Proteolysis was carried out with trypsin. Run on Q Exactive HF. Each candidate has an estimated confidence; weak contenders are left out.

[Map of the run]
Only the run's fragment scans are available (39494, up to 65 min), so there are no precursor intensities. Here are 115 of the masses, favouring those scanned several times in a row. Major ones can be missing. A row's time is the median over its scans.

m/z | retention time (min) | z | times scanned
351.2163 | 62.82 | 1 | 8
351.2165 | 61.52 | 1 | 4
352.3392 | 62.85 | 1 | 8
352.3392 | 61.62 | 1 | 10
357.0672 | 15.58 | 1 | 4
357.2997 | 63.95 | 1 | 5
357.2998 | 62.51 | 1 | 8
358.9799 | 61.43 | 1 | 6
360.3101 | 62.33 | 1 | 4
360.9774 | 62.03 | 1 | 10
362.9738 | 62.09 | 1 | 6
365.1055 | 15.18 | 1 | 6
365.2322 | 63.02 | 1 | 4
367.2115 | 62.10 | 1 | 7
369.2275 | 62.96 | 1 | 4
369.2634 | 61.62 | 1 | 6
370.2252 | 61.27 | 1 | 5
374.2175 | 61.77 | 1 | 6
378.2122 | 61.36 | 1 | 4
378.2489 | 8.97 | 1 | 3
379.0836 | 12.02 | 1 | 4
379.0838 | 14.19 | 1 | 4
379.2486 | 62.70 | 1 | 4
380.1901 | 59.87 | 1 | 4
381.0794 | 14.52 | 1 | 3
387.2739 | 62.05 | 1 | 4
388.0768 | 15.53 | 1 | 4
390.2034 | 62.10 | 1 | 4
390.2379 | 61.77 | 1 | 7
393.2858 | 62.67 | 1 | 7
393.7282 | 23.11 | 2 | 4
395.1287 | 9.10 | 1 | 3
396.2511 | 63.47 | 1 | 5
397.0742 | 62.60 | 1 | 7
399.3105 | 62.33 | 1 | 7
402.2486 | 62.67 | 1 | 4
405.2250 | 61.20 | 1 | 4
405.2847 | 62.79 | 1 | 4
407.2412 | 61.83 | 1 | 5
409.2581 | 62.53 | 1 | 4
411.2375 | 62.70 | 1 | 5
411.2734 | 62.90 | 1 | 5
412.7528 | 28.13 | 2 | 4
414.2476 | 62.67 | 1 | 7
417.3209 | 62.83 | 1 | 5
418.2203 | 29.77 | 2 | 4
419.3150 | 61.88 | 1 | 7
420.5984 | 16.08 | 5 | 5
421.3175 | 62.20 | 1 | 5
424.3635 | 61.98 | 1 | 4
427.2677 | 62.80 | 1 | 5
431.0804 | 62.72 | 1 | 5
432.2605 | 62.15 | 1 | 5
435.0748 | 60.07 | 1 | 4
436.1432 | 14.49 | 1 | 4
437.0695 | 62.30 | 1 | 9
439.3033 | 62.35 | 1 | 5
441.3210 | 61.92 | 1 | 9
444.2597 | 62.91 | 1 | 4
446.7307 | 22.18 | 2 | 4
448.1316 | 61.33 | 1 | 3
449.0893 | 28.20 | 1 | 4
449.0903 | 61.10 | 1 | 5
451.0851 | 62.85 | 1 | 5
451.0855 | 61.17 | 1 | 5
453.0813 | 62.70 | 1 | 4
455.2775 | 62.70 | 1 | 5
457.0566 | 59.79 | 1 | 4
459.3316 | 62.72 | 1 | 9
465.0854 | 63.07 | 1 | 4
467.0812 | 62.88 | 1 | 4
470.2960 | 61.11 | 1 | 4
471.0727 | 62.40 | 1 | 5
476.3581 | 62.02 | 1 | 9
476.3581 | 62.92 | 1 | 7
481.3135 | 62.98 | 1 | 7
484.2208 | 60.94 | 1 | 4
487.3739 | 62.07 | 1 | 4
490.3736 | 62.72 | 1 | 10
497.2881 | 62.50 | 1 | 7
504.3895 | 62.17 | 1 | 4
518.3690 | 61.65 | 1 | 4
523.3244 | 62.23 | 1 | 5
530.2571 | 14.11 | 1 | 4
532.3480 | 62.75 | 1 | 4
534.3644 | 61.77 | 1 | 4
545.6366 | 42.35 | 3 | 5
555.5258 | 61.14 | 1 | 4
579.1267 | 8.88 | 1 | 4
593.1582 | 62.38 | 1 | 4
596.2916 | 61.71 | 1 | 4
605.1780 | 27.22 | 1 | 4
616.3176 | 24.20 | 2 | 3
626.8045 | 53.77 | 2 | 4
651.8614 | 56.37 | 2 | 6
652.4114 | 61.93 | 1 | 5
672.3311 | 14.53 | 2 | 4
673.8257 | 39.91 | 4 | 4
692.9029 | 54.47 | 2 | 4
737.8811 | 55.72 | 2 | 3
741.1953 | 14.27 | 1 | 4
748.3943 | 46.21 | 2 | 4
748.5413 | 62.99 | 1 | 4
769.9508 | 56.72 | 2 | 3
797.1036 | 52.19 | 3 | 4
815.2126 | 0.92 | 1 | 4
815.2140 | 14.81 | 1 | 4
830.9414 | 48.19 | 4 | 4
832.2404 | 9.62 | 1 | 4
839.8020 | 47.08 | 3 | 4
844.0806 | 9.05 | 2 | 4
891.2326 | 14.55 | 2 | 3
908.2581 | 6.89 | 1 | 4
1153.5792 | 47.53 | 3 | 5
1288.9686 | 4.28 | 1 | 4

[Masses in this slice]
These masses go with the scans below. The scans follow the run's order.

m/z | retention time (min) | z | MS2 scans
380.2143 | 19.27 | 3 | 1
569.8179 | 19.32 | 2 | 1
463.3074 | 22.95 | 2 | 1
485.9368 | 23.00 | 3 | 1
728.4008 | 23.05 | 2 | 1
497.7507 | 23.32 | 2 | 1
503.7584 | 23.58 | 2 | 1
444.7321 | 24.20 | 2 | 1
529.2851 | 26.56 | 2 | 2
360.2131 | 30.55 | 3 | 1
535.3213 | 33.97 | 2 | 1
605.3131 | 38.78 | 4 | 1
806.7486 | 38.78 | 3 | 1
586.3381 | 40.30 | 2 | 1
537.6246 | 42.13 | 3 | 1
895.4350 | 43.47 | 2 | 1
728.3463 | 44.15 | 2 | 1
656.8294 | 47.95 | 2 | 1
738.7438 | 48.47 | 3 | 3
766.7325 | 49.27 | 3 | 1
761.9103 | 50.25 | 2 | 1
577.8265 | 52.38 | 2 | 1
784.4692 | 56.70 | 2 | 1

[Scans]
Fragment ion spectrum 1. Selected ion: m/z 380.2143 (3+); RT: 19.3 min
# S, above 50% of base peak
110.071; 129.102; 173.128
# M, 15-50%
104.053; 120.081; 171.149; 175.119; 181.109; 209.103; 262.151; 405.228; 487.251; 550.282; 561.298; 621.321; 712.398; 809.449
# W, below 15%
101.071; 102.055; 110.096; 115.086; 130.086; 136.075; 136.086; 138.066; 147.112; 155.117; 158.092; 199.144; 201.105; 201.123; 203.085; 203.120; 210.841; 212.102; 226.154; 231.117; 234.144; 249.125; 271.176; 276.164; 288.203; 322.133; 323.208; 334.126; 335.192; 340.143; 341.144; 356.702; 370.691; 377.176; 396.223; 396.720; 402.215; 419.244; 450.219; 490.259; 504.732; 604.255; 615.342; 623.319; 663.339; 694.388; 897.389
Best hit: VVMPPKPNEK, very high
Fragment assignments: {"102.055": "imm(E)", "104.053": "imm(M)", "129.102": "y1-H2O", "130.086": "y1-NH3", "147.112": "y1", "171.149": "a2", "199.144": "b2", "323.208": "int(PPK)", "341.144": "int(PNE)", "356.702": "y6++", "396.223": "y7-H2O++", "405.228": "y7++", "487.251": "y4", "615.342": "y5", "694.388": "y6-H2O", "712.398": "y6", "809.449": "y7"}

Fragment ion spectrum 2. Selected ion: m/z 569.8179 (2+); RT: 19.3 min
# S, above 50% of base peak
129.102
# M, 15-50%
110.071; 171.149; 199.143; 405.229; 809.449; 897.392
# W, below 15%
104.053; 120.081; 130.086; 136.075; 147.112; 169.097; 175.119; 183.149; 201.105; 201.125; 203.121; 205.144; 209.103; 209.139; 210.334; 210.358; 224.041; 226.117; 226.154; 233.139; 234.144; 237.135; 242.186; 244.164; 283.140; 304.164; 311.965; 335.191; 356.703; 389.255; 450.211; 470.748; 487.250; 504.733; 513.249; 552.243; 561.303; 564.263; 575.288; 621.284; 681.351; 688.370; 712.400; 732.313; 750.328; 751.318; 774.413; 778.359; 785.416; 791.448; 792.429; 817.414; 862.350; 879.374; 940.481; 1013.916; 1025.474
The same neutral mass as scan 1, at another charge and at about the same time. Recurring here: that scan's b2, y1, y4, y6, y6++, y7 and y7++.
Best hit: VVMPPKPNEK, very high
Fragment assignments: {"104.053": "imm(M)", "129.102": "y1-H2O", "130.086": "y1-NH3", "147.112": "y1", "171.149": "a2", "199.143": "b2", "356.703": "y6++", "405.229": "y7++", "470.748": "y8++", "487.250": "y4", "561.303": "parent-NH3++", "712.400": "y6", "792.429": "y7-NH3", "809.449": "y7", "940.481": "y8"}
Probably mixed in: IKFEGNDTSK (2+), giving y2 234.144, b2 242.186, y3 335.191, b3 389.255, y5 564.263, y6 621.284, y7 750.328, y8 897.392

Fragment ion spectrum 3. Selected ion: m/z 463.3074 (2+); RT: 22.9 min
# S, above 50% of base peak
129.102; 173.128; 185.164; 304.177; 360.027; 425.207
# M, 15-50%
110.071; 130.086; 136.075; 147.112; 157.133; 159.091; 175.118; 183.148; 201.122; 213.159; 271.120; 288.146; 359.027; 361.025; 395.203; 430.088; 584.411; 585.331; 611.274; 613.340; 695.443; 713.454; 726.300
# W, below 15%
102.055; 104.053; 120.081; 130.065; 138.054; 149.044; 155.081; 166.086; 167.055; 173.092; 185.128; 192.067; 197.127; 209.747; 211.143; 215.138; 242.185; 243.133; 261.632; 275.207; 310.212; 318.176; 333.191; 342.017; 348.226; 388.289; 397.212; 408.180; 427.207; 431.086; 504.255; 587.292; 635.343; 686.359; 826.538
Best hit: VLEPVLKK, very high
Fragment assignments: {"102.055": "imm(E)", "129.102": "y1-H2O", "130.086": "y1-NH3", "147.112": "y1", "185.164": "a2", "213.159": "b2", "275.207": "y2", "348.226": "y6-H2O++", "388.289": "y3", "584.411": "y5", "695.443": "y6-H2O", "713.454": "y6", "826.538": "y7"}

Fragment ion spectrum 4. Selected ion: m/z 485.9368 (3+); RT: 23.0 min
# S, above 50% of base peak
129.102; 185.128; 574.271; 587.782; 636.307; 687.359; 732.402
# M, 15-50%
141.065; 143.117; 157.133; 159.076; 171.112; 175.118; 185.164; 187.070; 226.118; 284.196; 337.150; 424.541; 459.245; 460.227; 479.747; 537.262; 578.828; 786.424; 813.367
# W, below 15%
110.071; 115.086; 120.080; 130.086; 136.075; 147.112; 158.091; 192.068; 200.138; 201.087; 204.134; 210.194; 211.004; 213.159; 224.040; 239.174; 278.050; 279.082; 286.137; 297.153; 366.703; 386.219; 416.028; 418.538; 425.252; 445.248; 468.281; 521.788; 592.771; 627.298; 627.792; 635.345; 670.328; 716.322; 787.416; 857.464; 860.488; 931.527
Best hit: VAEPQAKPPTVYR, very high
Fragment assignments: {"136.075": "imm(Y)", "143.117": "a2", "158.091": "y1-NH3", "171.112": "b2", "175.118": "y1", "366.703": "y6++", "386.219": "y10+++", "521.788": "y9-NH3++", "578.828": "y10++", "635.345": "y5", "732.402": "y6", "860.488": "y7", "931.527": "y8"}

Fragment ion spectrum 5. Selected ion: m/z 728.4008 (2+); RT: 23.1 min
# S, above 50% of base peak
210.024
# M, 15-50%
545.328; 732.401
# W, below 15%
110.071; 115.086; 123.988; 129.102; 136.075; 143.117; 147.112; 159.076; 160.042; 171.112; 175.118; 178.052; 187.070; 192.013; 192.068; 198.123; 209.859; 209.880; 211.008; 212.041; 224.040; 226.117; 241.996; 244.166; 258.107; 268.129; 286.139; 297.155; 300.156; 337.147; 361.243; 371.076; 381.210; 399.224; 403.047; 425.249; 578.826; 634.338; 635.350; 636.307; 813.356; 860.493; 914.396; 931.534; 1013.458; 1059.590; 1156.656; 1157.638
Same neutral mass as scan 4, in a different charge state and at about the same time. Shared peaks include scan 4's b2, y1, y5, y6, y7, y8 and y10++.
Best hit: VAEPQAKPPTVYR, very high
Fragment assignments: {"136.075": "imm(Y)", "143.117": "a2", "171.112": "b2", "175.118": "y1", "297.155": "int(PQA)", "300.156": "b3", "425.249": "int(PQAK)", "578.826": "y10++", "634.338": "y11-H2O++", "635.350": "y5", "732.401": "y6", "860.493": "y7", "931.534": "y8", "1059.590": "y9"}

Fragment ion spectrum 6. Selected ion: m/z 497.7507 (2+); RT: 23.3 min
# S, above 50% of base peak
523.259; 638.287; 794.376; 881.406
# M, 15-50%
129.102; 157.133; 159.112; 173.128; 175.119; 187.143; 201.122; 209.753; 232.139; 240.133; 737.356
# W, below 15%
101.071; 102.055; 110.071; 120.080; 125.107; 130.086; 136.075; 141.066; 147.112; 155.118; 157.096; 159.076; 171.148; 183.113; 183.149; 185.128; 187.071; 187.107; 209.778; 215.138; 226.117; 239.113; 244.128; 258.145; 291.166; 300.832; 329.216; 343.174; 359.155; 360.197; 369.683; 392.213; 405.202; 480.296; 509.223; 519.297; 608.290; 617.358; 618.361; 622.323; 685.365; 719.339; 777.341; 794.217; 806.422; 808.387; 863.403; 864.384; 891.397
Best hit: LSGVDYQGR, very high
Fragment assignments: {"101.071": "imm(Q)", "129.102": "int(GV-CO)", "136.075": "imm(Y)", "157.096": "int(GV)", "173.128": "a2", "175.119": "y1", "183.113": "b2-H2O", "201.122": "b2", "226.117": "int(SGV-H2O)", "232.139": "y2", "240.133": "b3-H2O", "244.128": "int(SGV)", "258.145": "b3", "343.174": "y3-NH3", "359.155": "int(SGVD)", "360.197": "y3", "523.259": "y4", "638.287": "y5", "719.339": "y6-H2O", "737.356": "y6", "777.341": "y7-NH3", "794.376": "y7", "863.403": "y8-H2O", "864.384": "y8-NH3", "881.406": "y8"}

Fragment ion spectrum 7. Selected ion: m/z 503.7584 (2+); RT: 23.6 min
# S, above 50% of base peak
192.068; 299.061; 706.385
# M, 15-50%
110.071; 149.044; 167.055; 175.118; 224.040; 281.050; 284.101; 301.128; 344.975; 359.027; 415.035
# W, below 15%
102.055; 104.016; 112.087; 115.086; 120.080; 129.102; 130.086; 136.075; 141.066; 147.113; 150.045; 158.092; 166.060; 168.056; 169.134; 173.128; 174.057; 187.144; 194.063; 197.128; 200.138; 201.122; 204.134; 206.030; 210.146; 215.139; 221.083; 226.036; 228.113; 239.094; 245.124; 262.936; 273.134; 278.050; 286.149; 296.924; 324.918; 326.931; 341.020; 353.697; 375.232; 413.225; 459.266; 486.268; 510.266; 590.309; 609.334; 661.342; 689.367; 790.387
Best hit: YHPVFSTR, high
Fragment assignments: {"110.071": "imm(H)", "112.087": "imm(R-NH3)", "120.080": "imm(F)", "136.075": "imm(Y)", "158.092": "y1-NH3", "175.118": "y1", "273.134": "a2", "301.128": "b2", "353.697": "y6++", "413.225": "y7-H2O++", "510.266": "y4", "609.334": "y5", "706.385": "y6"}

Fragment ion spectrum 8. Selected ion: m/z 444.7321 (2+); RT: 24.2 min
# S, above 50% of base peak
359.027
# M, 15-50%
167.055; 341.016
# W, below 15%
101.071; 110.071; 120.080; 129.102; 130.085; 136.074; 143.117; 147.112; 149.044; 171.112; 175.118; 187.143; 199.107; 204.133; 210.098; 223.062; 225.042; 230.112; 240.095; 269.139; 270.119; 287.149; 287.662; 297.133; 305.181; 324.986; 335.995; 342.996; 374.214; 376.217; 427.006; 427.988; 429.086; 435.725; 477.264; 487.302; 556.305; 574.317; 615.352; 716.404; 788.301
Best hit: QWPTATGK, high
Fragment assignments: {"101.071": "a1", "129.102": "y1-H2O", "130.085": "y1-NH3", "147.112": "y1", "204.133": "y2", "287.149": "a2", "287.662": "y6++", "297.133": "b2-H2O", "305.181": "y3", "376.217": "y4", "435.725": "parent-H2O++", "477.264": "y5", "556.305": "y6-H2O", "574.317": "y6"}

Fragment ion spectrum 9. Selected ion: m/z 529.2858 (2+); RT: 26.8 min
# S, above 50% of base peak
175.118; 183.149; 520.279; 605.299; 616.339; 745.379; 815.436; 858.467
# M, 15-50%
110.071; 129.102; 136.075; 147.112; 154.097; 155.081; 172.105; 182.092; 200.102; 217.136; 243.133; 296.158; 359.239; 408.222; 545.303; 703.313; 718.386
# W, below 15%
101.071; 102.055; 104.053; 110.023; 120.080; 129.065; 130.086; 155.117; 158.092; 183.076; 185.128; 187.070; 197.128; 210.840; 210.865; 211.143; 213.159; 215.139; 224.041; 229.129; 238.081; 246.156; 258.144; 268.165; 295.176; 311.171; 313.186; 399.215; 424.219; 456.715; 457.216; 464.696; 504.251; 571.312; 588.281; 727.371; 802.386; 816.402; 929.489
Best hit: QALEAGELAR, very high
Fragment assignments: {"101.071": "a1", "102.055": "imm(E)", "129.065": "int(AG)", "158.092": "y1-NH3", "172.105": "a2", "175.118": "y1", "182.092": "b2-H2O", "183.076": "b2-NH3", "185.128": "int(AL)", "187.070": "int(GE)", "200.102": "b2", "215.139": "int(LE-CO)", "229.129": "y2-NH3", "243.133": "int(LE)", "246.156": "y2", "295.176": "b3-H2O", "296.158": "b3-NH3", "313.186": "b3", "359.239": "y3", "424.219": "b4-H2O", "520.279": "parent-H2O++", "545.303": "y5", "616.339": "y6", "727.371": "y7-H2O", "745.379": "y7", "858.467": "y8"}
Probably mixed in: MLPITSQNR (2+), giving y4 504.251, y5 605.299, y6 718.386, y7 815.436

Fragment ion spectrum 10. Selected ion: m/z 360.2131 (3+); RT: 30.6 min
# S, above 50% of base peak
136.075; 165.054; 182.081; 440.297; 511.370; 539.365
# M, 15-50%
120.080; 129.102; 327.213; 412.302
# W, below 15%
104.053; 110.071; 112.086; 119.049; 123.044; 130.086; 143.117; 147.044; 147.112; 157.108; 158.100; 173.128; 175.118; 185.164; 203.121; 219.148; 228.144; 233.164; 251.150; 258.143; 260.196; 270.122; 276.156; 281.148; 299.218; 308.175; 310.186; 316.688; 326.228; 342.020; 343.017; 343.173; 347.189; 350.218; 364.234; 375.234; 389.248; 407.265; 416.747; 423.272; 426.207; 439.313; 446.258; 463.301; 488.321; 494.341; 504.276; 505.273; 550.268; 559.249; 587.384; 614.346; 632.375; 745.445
Best hit: FVSLKDTIR, high
Fragment assignments: {"112.086": "imm(R-NH3)", "120.080": "imm(F)", "157.108": "y1-H2O", "175.118": "y1", "219.148": "a2", "308.175": "y5-NH3++", "316.688": "y5++", "389.248": "y3", "416.747": "y7++", "504.276": "y4", "632.375": "y5"}

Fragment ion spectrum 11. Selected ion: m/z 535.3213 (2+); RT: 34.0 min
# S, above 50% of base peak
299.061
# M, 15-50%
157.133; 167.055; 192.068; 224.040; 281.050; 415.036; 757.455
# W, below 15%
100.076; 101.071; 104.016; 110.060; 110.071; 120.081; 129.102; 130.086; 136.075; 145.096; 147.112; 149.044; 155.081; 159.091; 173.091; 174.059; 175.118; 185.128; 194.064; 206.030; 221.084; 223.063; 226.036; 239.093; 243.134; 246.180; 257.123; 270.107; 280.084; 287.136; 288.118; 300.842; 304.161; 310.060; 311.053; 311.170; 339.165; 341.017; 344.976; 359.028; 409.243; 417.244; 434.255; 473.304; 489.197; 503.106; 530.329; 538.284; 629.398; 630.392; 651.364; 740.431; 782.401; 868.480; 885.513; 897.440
Best hit: ALQQVLIER, very high
Fragment assignments: {"101.071": "imm(Q)", "157.133": "a2", "175.118": "y1", "185.128": "b2", "287.136": "y2-NH3", "304.161": "y2", "417.244": "y3", "434.255": "y7-H2O++", "530.329": "y4", "629.398": "y5", "740.431": "y6-NH3", "757.455": "y6", "868.480": "y7-NH3", "885.513": "y7"}
Probably mixed in: ATDMIEYVK (2+), giving y1 147.112, b2 173.091, y2 246.180, b3 288.118, y3 409.243, y4 538.284, y7 897.440

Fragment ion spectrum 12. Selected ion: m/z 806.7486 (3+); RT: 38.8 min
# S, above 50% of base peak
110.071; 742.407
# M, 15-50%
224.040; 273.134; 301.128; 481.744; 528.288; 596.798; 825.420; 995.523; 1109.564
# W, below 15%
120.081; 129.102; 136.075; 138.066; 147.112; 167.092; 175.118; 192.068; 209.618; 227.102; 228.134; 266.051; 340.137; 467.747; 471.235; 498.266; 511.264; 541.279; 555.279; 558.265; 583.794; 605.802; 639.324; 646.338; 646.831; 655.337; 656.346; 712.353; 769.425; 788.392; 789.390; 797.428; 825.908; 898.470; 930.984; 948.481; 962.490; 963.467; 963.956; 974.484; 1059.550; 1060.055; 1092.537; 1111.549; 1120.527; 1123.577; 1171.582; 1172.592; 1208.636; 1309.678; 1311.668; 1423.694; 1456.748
Best hit: HYGLSPLGHFTVNPEIQPGAQR, very high
Fragment assignments: {"110.071": "imm(H)", "120.081": "imm(F)", "136.075": "imm(Y)", "175.118": "y1", "227.102": "int(PE)", "273.134": "a2", "301.128": "b2", "340.137": "b3-H2O", "471.235": "b4", "481.744": "b9++", "498.266": "y9++", "511.264": "y5-NH3", "528.288": "y5", "555.279": "b10++", "558.265": "b5", "596.798": "b11-H2O++", "605.802": "b11++", "639.324": "y6-NH3", "646.338": "b12-H2O++", "646.831": "y12-NH3++", "655.337": "b12++", "656.346": "y6", "712.353": "b13++", "769.425": "y7", "788.392": "y14-H2O++", "797.428": "a8", "825.420": "b8", "825.908": "y15++", "898.470": "y8", "930.984": "y17++", "962.490": "b9", "995.523": "y9", "1059.550": "y20++", "1060.055": "y20++ M+1", "1092.537": "y10-NH3", "1208.636": "y11", "1309.678": "b12", "1423.694": "b13", "1456.748": "y13"}

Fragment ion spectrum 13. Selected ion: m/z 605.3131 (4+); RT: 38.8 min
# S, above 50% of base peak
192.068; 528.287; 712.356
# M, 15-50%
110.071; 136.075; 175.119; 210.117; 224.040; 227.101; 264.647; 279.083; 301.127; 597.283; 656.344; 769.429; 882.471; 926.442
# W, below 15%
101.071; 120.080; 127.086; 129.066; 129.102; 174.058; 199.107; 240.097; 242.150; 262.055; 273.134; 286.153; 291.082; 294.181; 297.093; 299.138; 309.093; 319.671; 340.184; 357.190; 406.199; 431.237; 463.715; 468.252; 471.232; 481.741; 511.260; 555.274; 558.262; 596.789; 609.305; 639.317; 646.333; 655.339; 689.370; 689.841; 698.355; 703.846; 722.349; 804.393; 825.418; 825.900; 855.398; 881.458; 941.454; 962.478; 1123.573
Same neutral mass as scan 12, in a different charge state and at about the same time. Shared peaks include that scan's b9++, b10++, b12++, b13++, y1, y5, y6 and y7.
Best hit: HYGLSPLGHFTVNPEIQPGAQR, very high
Fragment assignments: {"101.071": "imm(Q)", "110.071": "imm(H)", "120.080": "imm(F)", "129.066": "int(GA)", "136.075": "imm(Y)", "175.119": "y1", "199.107": "int(PE-CO)", "227.101": "int(PE)", "242.150": "int(IQ)", "264.647": "y5++", "273.134": "a2", "286.153": "y2-NH3", "301.127": "b2", "340.184": "int(PEI)", "357.190": "y3-NH3", "431.237": "y4", "471.232": "b4", "481.741": "b9++", "511.260": "y5-NH3", "528.287": "y5", "555.274": "b10++", "558.262": "b5", "596.789": "b11-H2O++", "639.317": "y6-NH3", "646.333": "b12-H2O++", "655.339": "b12++", "656.344": "y6", "703.846": "b13-NH3++", "712.356": "b13++", "769.429": "y7", "825.418": "b8", "881.458": "y8-NH3", "882.471": "y16++", "962.478": "b9"}

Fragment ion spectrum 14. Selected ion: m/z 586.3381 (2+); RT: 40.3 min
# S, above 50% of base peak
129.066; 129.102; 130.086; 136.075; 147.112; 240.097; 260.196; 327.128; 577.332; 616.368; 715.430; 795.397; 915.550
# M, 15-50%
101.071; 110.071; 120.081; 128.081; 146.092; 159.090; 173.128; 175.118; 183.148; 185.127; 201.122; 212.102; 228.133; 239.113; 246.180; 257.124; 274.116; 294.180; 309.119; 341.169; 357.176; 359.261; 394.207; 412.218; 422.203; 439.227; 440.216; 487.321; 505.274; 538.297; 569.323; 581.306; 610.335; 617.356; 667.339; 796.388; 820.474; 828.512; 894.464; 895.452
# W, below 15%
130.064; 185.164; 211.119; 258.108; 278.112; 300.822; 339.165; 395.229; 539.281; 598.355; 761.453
Best hit: QQSLVEQVLK, very high
Fragment assignments: {"101.071": "a1", "129.102": "y1-H2O", "130.086": "y1-NH3", "147.112": "y1", "173.128": "int(SL-CO)", "201.122": "int(SL)", "228.133": "int(QV)", "239.113": "b2-H2O", "240.097": "b2-NH3", "257.124": "b2", "258.108": "int(EQ)", "260.196": "y2", "327.128": "b3-NH3", "339.165": "int(VEQ-H2O)", "357.176": "int(VEQ)", "359.261": "y3", "439.227": "b4-H2O", "440.216": "b4-NH3", "487.321": "y4", "538.297": "b5-H2O", "539.281": "b5-NH3", "577.332": "parent-H2O++", "598.355": "y5-H2O", "616.368": "y5", "667.339": "b6-H2O", "715.430": "y6", "795.397": "b7-H2O", "796.388": "b7-NH3", "828.512": "y7", "894.464": "b8-H2O", "895.452": "b8-NH3", "915.550": "y8"}

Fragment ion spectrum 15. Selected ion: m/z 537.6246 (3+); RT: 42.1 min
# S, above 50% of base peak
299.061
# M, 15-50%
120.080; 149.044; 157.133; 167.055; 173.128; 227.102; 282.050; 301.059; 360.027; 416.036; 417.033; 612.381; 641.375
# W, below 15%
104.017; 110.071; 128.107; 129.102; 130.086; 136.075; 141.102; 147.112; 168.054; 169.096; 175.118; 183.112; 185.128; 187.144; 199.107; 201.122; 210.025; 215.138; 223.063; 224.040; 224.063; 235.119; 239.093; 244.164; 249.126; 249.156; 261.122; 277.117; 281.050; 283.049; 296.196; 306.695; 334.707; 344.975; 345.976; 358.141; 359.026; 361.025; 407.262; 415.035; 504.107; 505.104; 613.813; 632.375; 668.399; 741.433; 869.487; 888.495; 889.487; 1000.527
Best hit: VTLAPEMVEPHFIK, very high
Fragment assignments: {"110.071": "imm(H)", "120.080": "imm(F)", "129.102": "y1-H2O", "130.086": "y1-NH3", "147.112": "y1", "173.128": "a2", "183.112": "b2-H2O", "201.122": "b2", "296.196": "b3-H2O", "407.262": "y3", "613.813": "y10++", "641.375": "y5", "869.487": "y7", "1000.527": "y8"}

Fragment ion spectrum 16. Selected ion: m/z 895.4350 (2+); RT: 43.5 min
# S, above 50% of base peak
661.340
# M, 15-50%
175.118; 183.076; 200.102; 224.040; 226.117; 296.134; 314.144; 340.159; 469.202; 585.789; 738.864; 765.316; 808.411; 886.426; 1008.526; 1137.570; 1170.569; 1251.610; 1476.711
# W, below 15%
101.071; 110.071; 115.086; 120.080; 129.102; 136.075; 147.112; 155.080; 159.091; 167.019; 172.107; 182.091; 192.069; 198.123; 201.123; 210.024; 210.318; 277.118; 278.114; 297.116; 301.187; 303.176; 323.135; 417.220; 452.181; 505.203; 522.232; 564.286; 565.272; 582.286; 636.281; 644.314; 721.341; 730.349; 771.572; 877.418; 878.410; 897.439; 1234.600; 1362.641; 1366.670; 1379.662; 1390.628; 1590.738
Best hit: QANPQNELSFPFNQR, very high
Fragment assignments: {"101.071": "a1", "120.080": "imm(F)", "172.107": "a2", "175.118": "y1", "182.091": "b2-H2O", "183.076": "b2-NH3", "198.123": "int(PQ-CO)", "200.102": "b2", "201.123": "int(LS)", "226.117": "int(PQ)", "296.134": "b3-H2O", "297.116": "b3-NH3", "303.176": "y2", "314.144": "b3", "340.159": "int(NPQ)", "417.220": "y3", "469.202": "int(PQNE)", "522.232": "b5-NH3", "564.286": "y4", "582.286": "int(PQNEL)", "644.314": "y5-NH3", "661.340": "y5", "730.349": "y12-NH3++", "738.864": "y12++", "765.316": "b7-NH3", "808.411": "y6", "877.418": "b8-H2O", "886.426": "parent-H2O++", "1008.526": "y8", "1137.570": "y9", "1251.610": "y10", "1362.641": "y11-NH3", "1379.662": "y11", "1476.711": "y12"}

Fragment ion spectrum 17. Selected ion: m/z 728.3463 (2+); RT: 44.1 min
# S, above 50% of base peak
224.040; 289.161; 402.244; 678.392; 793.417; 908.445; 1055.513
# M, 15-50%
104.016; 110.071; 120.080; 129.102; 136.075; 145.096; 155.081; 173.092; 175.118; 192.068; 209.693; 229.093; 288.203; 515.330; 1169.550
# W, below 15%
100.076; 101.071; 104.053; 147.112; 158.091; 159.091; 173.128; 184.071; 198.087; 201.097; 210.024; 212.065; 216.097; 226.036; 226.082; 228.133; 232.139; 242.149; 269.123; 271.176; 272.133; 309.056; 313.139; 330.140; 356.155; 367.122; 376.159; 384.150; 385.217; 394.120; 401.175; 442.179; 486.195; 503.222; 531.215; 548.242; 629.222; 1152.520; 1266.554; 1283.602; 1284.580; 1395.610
Best hit: ATNNFDDYILGGR, very high
Fragment assignments: {"120.080": "imm(F)", "136.075": "imm(Y)", "145.096": "a2", "155.081": "b2-H2O", "158.091": "y1-NH3", "173.092": "b2", "175.118": "y1", "198.087": "int(TN-H2O)", "201.097": "int(NN-CO)", "216.097": "int(TN)", "228.133": "int(LGG)", "229.093": "int(NN)", "232.139": "y2", "269.123": "b3-H2O", "272.133": "y3-NH3", "289.161": "y3", "330.140": "int(TNN)", "376.159": "int(NNF)", "384.150": "b4-NH3", "385.217": "y4-NH3", "394.120": "int(DDY)", "401.175": "b4", "402.244": "y4", "515.330": "y5", "531.215": "b5-NH3", "548.242": "b5", "678.392": "y6", "793.417": "y7", "908.445": "y8", "1055.513": "y9", "1152.520": "y10-NH3", "1169.550": "y10", "1283.602": "y11"}

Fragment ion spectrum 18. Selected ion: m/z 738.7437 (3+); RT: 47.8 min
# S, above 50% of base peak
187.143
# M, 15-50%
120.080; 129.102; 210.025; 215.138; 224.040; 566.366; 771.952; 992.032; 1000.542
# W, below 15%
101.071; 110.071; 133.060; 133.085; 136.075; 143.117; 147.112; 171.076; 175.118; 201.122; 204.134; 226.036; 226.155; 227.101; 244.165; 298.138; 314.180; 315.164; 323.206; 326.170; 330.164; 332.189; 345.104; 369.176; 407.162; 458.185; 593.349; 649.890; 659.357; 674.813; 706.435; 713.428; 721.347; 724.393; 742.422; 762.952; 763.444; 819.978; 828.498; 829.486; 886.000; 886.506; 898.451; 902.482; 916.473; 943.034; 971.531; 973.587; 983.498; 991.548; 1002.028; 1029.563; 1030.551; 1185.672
Best hit: TLDNDIMLIKLASP[Oxidation]VTLNAR, low; TLDNDIM[Oxidation]LIKLASPVTLNAR, very low
The peaks do not settle the modification site.
Fragment assignments (top candidate): {"175.118": "y1", "187.143": "a2", "201.122": "int(VT)", "215.138": "b2", "330.164": "b3", "345.104": "int(DND)", "458.185": "int(LDND)", "593.349": "y11++", "649.890": "y12++", "706.435": "y13++", "762.952": "y14-H2O++", "763.444": "y14-NH3++", "771.952": "y14++", "819.978": "y15-NH3++", "828.498": "y15++", "886.000": "y16++", "886.506": "y16++ M+1", "943.034": "y17++", "992.032": "y18-NH3++", "1000.542": "y18++"}

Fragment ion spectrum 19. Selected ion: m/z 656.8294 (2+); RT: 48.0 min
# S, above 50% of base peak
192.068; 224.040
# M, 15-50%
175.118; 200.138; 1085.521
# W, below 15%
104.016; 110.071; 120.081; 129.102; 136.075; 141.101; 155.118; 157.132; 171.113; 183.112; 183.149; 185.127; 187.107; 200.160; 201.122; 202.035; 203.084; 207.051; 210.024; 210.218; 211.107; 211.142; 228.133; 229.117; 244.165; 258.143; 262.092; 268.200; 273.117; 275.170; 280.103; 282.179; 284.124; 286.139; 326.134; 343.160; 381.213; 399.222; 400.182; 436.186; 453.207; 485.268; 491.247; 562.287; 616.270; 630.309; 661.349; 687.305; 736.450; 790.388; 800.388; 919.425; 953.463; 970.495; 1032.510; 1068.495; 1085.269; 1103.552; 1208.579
Best hit: NIDGLIAYYDR, very high
Fragment assignments: {"136.075": "imm(Y)", "175.118": "y1", "200.138": "a2", "211.107": "b2-NH3", "228.133": "b2", "273.117": "y2-NH3", "286.139": "int(IDG)", "326.134": "b3-NH3", "343.160": "b3", "399.222": "int(IDGL)", "400.182": "b4", "453.207": "y3", "616.270": "y4", "687.305": "y5", "800.388": "y6", "953.463": "y8-NH3", "970.495": "y8", "1068.495": "y9-NH3", "1085.521": "y9"}

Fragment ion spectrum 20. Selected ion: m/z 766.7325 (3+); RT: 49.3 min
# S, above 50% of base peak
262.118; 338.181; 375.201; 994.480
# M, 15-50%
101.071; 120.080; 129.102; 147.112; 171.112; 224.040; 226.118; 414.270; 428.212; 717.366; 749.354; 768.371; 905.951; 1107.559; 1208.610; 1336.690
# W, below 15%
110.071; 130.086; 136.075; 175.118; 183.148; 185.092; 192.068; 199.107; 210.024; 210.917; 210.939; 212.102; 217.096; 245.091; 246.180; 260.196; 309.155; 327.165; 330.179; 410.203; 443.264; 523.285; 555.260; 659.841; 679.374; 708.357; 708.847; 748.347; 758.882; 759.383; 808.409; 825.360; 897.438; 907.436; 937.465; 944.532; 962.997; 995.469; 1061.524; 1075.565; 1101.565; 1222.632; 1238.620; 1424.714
Best hit: FNLLPSMASVHTELENTPAVK, high
Fragment assignments: {"110.071": "imm(H)", "120.080": "imm(F)", "129.102": "y1-H2O", "130.086": "y1-NH3", "147.112": "y1", "245.091": "b2-NH3", "246.180": "y2", "262.118": "b2", "338.181": "int(VHT)", "375.201": "b3", "414.270": "y4", "897.438": "y17-NH3++", "905.951": "y17++", "1101.565": "y10"}

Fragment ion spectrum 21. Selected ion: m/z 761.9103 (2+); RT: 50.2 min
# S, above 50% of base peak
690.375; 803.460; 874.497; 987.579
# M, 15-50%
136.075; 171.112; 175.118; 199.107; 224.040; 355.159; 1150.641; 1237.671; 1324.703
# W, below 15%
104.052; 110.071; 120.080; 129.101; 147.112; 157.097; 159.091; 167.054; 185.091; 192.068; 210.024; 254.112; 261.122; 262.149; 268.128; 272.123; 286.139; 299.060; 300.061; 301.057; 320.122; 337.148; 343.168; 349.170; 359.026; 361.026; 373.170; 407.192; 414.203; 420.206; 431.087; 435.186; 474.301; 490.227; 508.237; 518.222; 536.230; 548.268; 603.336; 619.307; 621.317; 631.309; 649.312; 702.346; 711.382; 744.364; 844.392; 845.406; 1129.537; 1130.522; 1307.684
Best hit: TPSSYLALSELVSR, very high
Fragment assignments: {"136.075": "imm(Y)", "157.097": "int(PS-CO)", "171.112": "a2", "175.118": "y1", "185.091": "int(PS)", "199.107": "b2", "254.112": "int(PSS-H2O)", "262.149": "y2", "268.128": "b3-H2O", "272.123": "int(PSS)", "286.139": "b3", "355.159": "b4-H2O", "373.170": "b4", "435.186": "int(PSSY)", "474.301": "y4", "508.237": "a5", "518.222": "b5-H2O", "536.230": "b5", "548.268": "int(PSSYL)", "619.307": "int(PSSYLA)", "621.317": "a6", "631.309": "b6-H2O", "649.312": "b6", "690.375": "y6", "702.346": "b7-H2O", "711.382": "y13++", "803.460": "y7", "874.497": "y8", "987.579": "y9", "1150.641": "y10", "1237.671": "y11", "1307.684": "y12-NH3", "1324.703": "y12"}

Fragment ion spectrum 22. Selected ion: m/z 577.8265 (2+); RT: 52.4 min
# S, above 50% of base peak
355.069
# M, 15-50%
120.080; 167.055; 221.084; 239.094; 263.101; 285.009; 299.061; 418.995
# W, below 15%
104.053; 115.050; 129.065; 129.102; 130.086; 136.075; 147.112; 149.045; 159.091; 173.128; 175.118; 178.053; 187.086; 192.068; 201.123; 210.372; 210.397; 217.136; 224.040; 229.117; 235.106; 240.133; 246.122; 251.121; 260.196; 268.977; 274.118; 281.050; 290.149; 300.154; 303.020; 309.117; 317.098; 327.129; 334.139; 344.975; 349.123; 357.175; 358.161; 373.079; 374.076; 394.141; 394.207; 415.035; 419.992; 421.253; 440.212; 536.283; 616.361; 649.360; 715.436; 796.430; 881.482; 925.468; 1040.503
Against scan 14, this peptide measures about 17.02 Da lighter. The peaks in common include that scan's y1, y2, y5 and y6.
Best hit: [Gln->pyro-Glu]-QQSLVEQVLK, high
Fragment assignments: {"129.102": "y1-H2O", "130.086": "y1-NH3", "147.112": "y1", "260.196": "y2", "309.117": "b3-H2O", "327.129": "b3", "440.212": "b4", "616.361": "y5", "715.436": "y6"}

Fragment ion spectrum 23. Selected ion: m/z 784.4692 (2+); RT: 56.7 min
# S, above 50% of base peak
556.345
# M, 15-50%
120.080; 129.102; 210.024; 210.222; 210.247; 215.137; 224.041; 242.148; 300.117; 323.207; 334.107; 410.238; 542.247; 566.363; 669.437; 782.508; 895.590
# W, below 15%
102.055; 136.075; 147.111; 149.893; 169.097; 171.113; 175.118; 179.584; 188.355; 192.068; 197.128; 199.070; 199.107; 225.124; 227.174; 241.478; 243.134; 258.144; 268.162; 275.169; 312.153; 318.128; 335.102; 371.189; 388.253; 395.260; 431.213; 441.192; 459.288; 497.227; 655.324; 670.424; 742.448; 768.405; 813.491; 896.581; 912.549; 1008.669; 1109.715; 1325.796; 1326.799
Best hit: EISETLLLLPALQK, very high
Fragment assignments: {"102.055": "a1", "129.102": "y1-H2O", "147.111": "y1", "169.097": "int(PA)", "215.137": "a2", "225.124": "b2-H2O", "227.174": "int(LL)", "242.148": "int(LQ)", "243.134": "b2", "258.144": "y2-NH3", "275.169": "y2", "300.117": "int(SET-H2O)", "312.153": "b3-H2O", "318.128": "int(SET)", "388.253": "y3", "395.260": "int(LLPA)", "410.238": "int(PALQ)", "431.213": "int(ISET)", "441.192": "b4-H2O", "459.288": "y4", "542.247": "b5-H2O", "556.345": "y5", "655.324": "b6-H2O", "669.437": "y6", "768.405": "b7-H2O", "782.508": "y7", "895.590": "y8", "1008.669": "y9", "1109.715": "y10", "1325.796": "y12", "1326.799": "y12 M+1"}

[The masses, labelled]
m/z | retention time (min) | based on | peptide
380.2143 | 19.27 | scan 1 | VVMPPKPNEK
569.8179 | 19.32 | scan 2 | VVMPPKPNEK
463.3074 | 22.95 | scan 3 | VLEPVLKK
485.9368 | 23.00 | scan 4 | VAEPQAKPPTVYR
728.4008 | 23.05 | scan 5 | VAEPQAKPPTVYR
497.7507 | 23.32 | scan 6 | LSGVDYQGR
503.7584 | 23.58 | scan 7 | YHPVFSTR
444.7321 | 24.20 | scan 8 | QWPTATGK
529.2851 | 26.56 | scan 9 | QALEAGELAR
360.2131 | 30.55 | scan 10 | FVSLKDTIR
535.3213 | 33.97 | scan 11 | ALQQVLIER
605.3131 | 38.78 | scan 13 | HYGLSPLGHFTVNPEIQPGAQR
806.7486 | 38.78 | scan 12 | HYGLSPLGHFTVNPEIQPGAQR
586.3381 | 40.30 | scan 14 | QQSLVEQVLK
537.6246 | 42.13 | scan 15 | VTLAPEMVEPHFIK
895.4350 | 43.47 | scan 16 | QANPQNELSFPFNQR
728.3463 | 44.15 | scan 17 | ATNNFDDYILGGR
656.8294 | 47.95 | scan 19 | NIDGLIAYYDR
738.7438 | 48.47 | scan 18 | TLDNDIMLIKLASP[Oxidation]VTLNAR (uncertain)
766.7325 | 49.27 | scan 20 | FNLLPSMASVHTELENTPAVK
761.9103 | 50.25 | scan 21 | TPSSYLALSELVSR
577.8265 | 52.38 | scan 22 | [Gln->pyro-Glu]-QQSLVEQVLK
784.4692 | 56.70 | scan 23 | EISETLLLLPALQK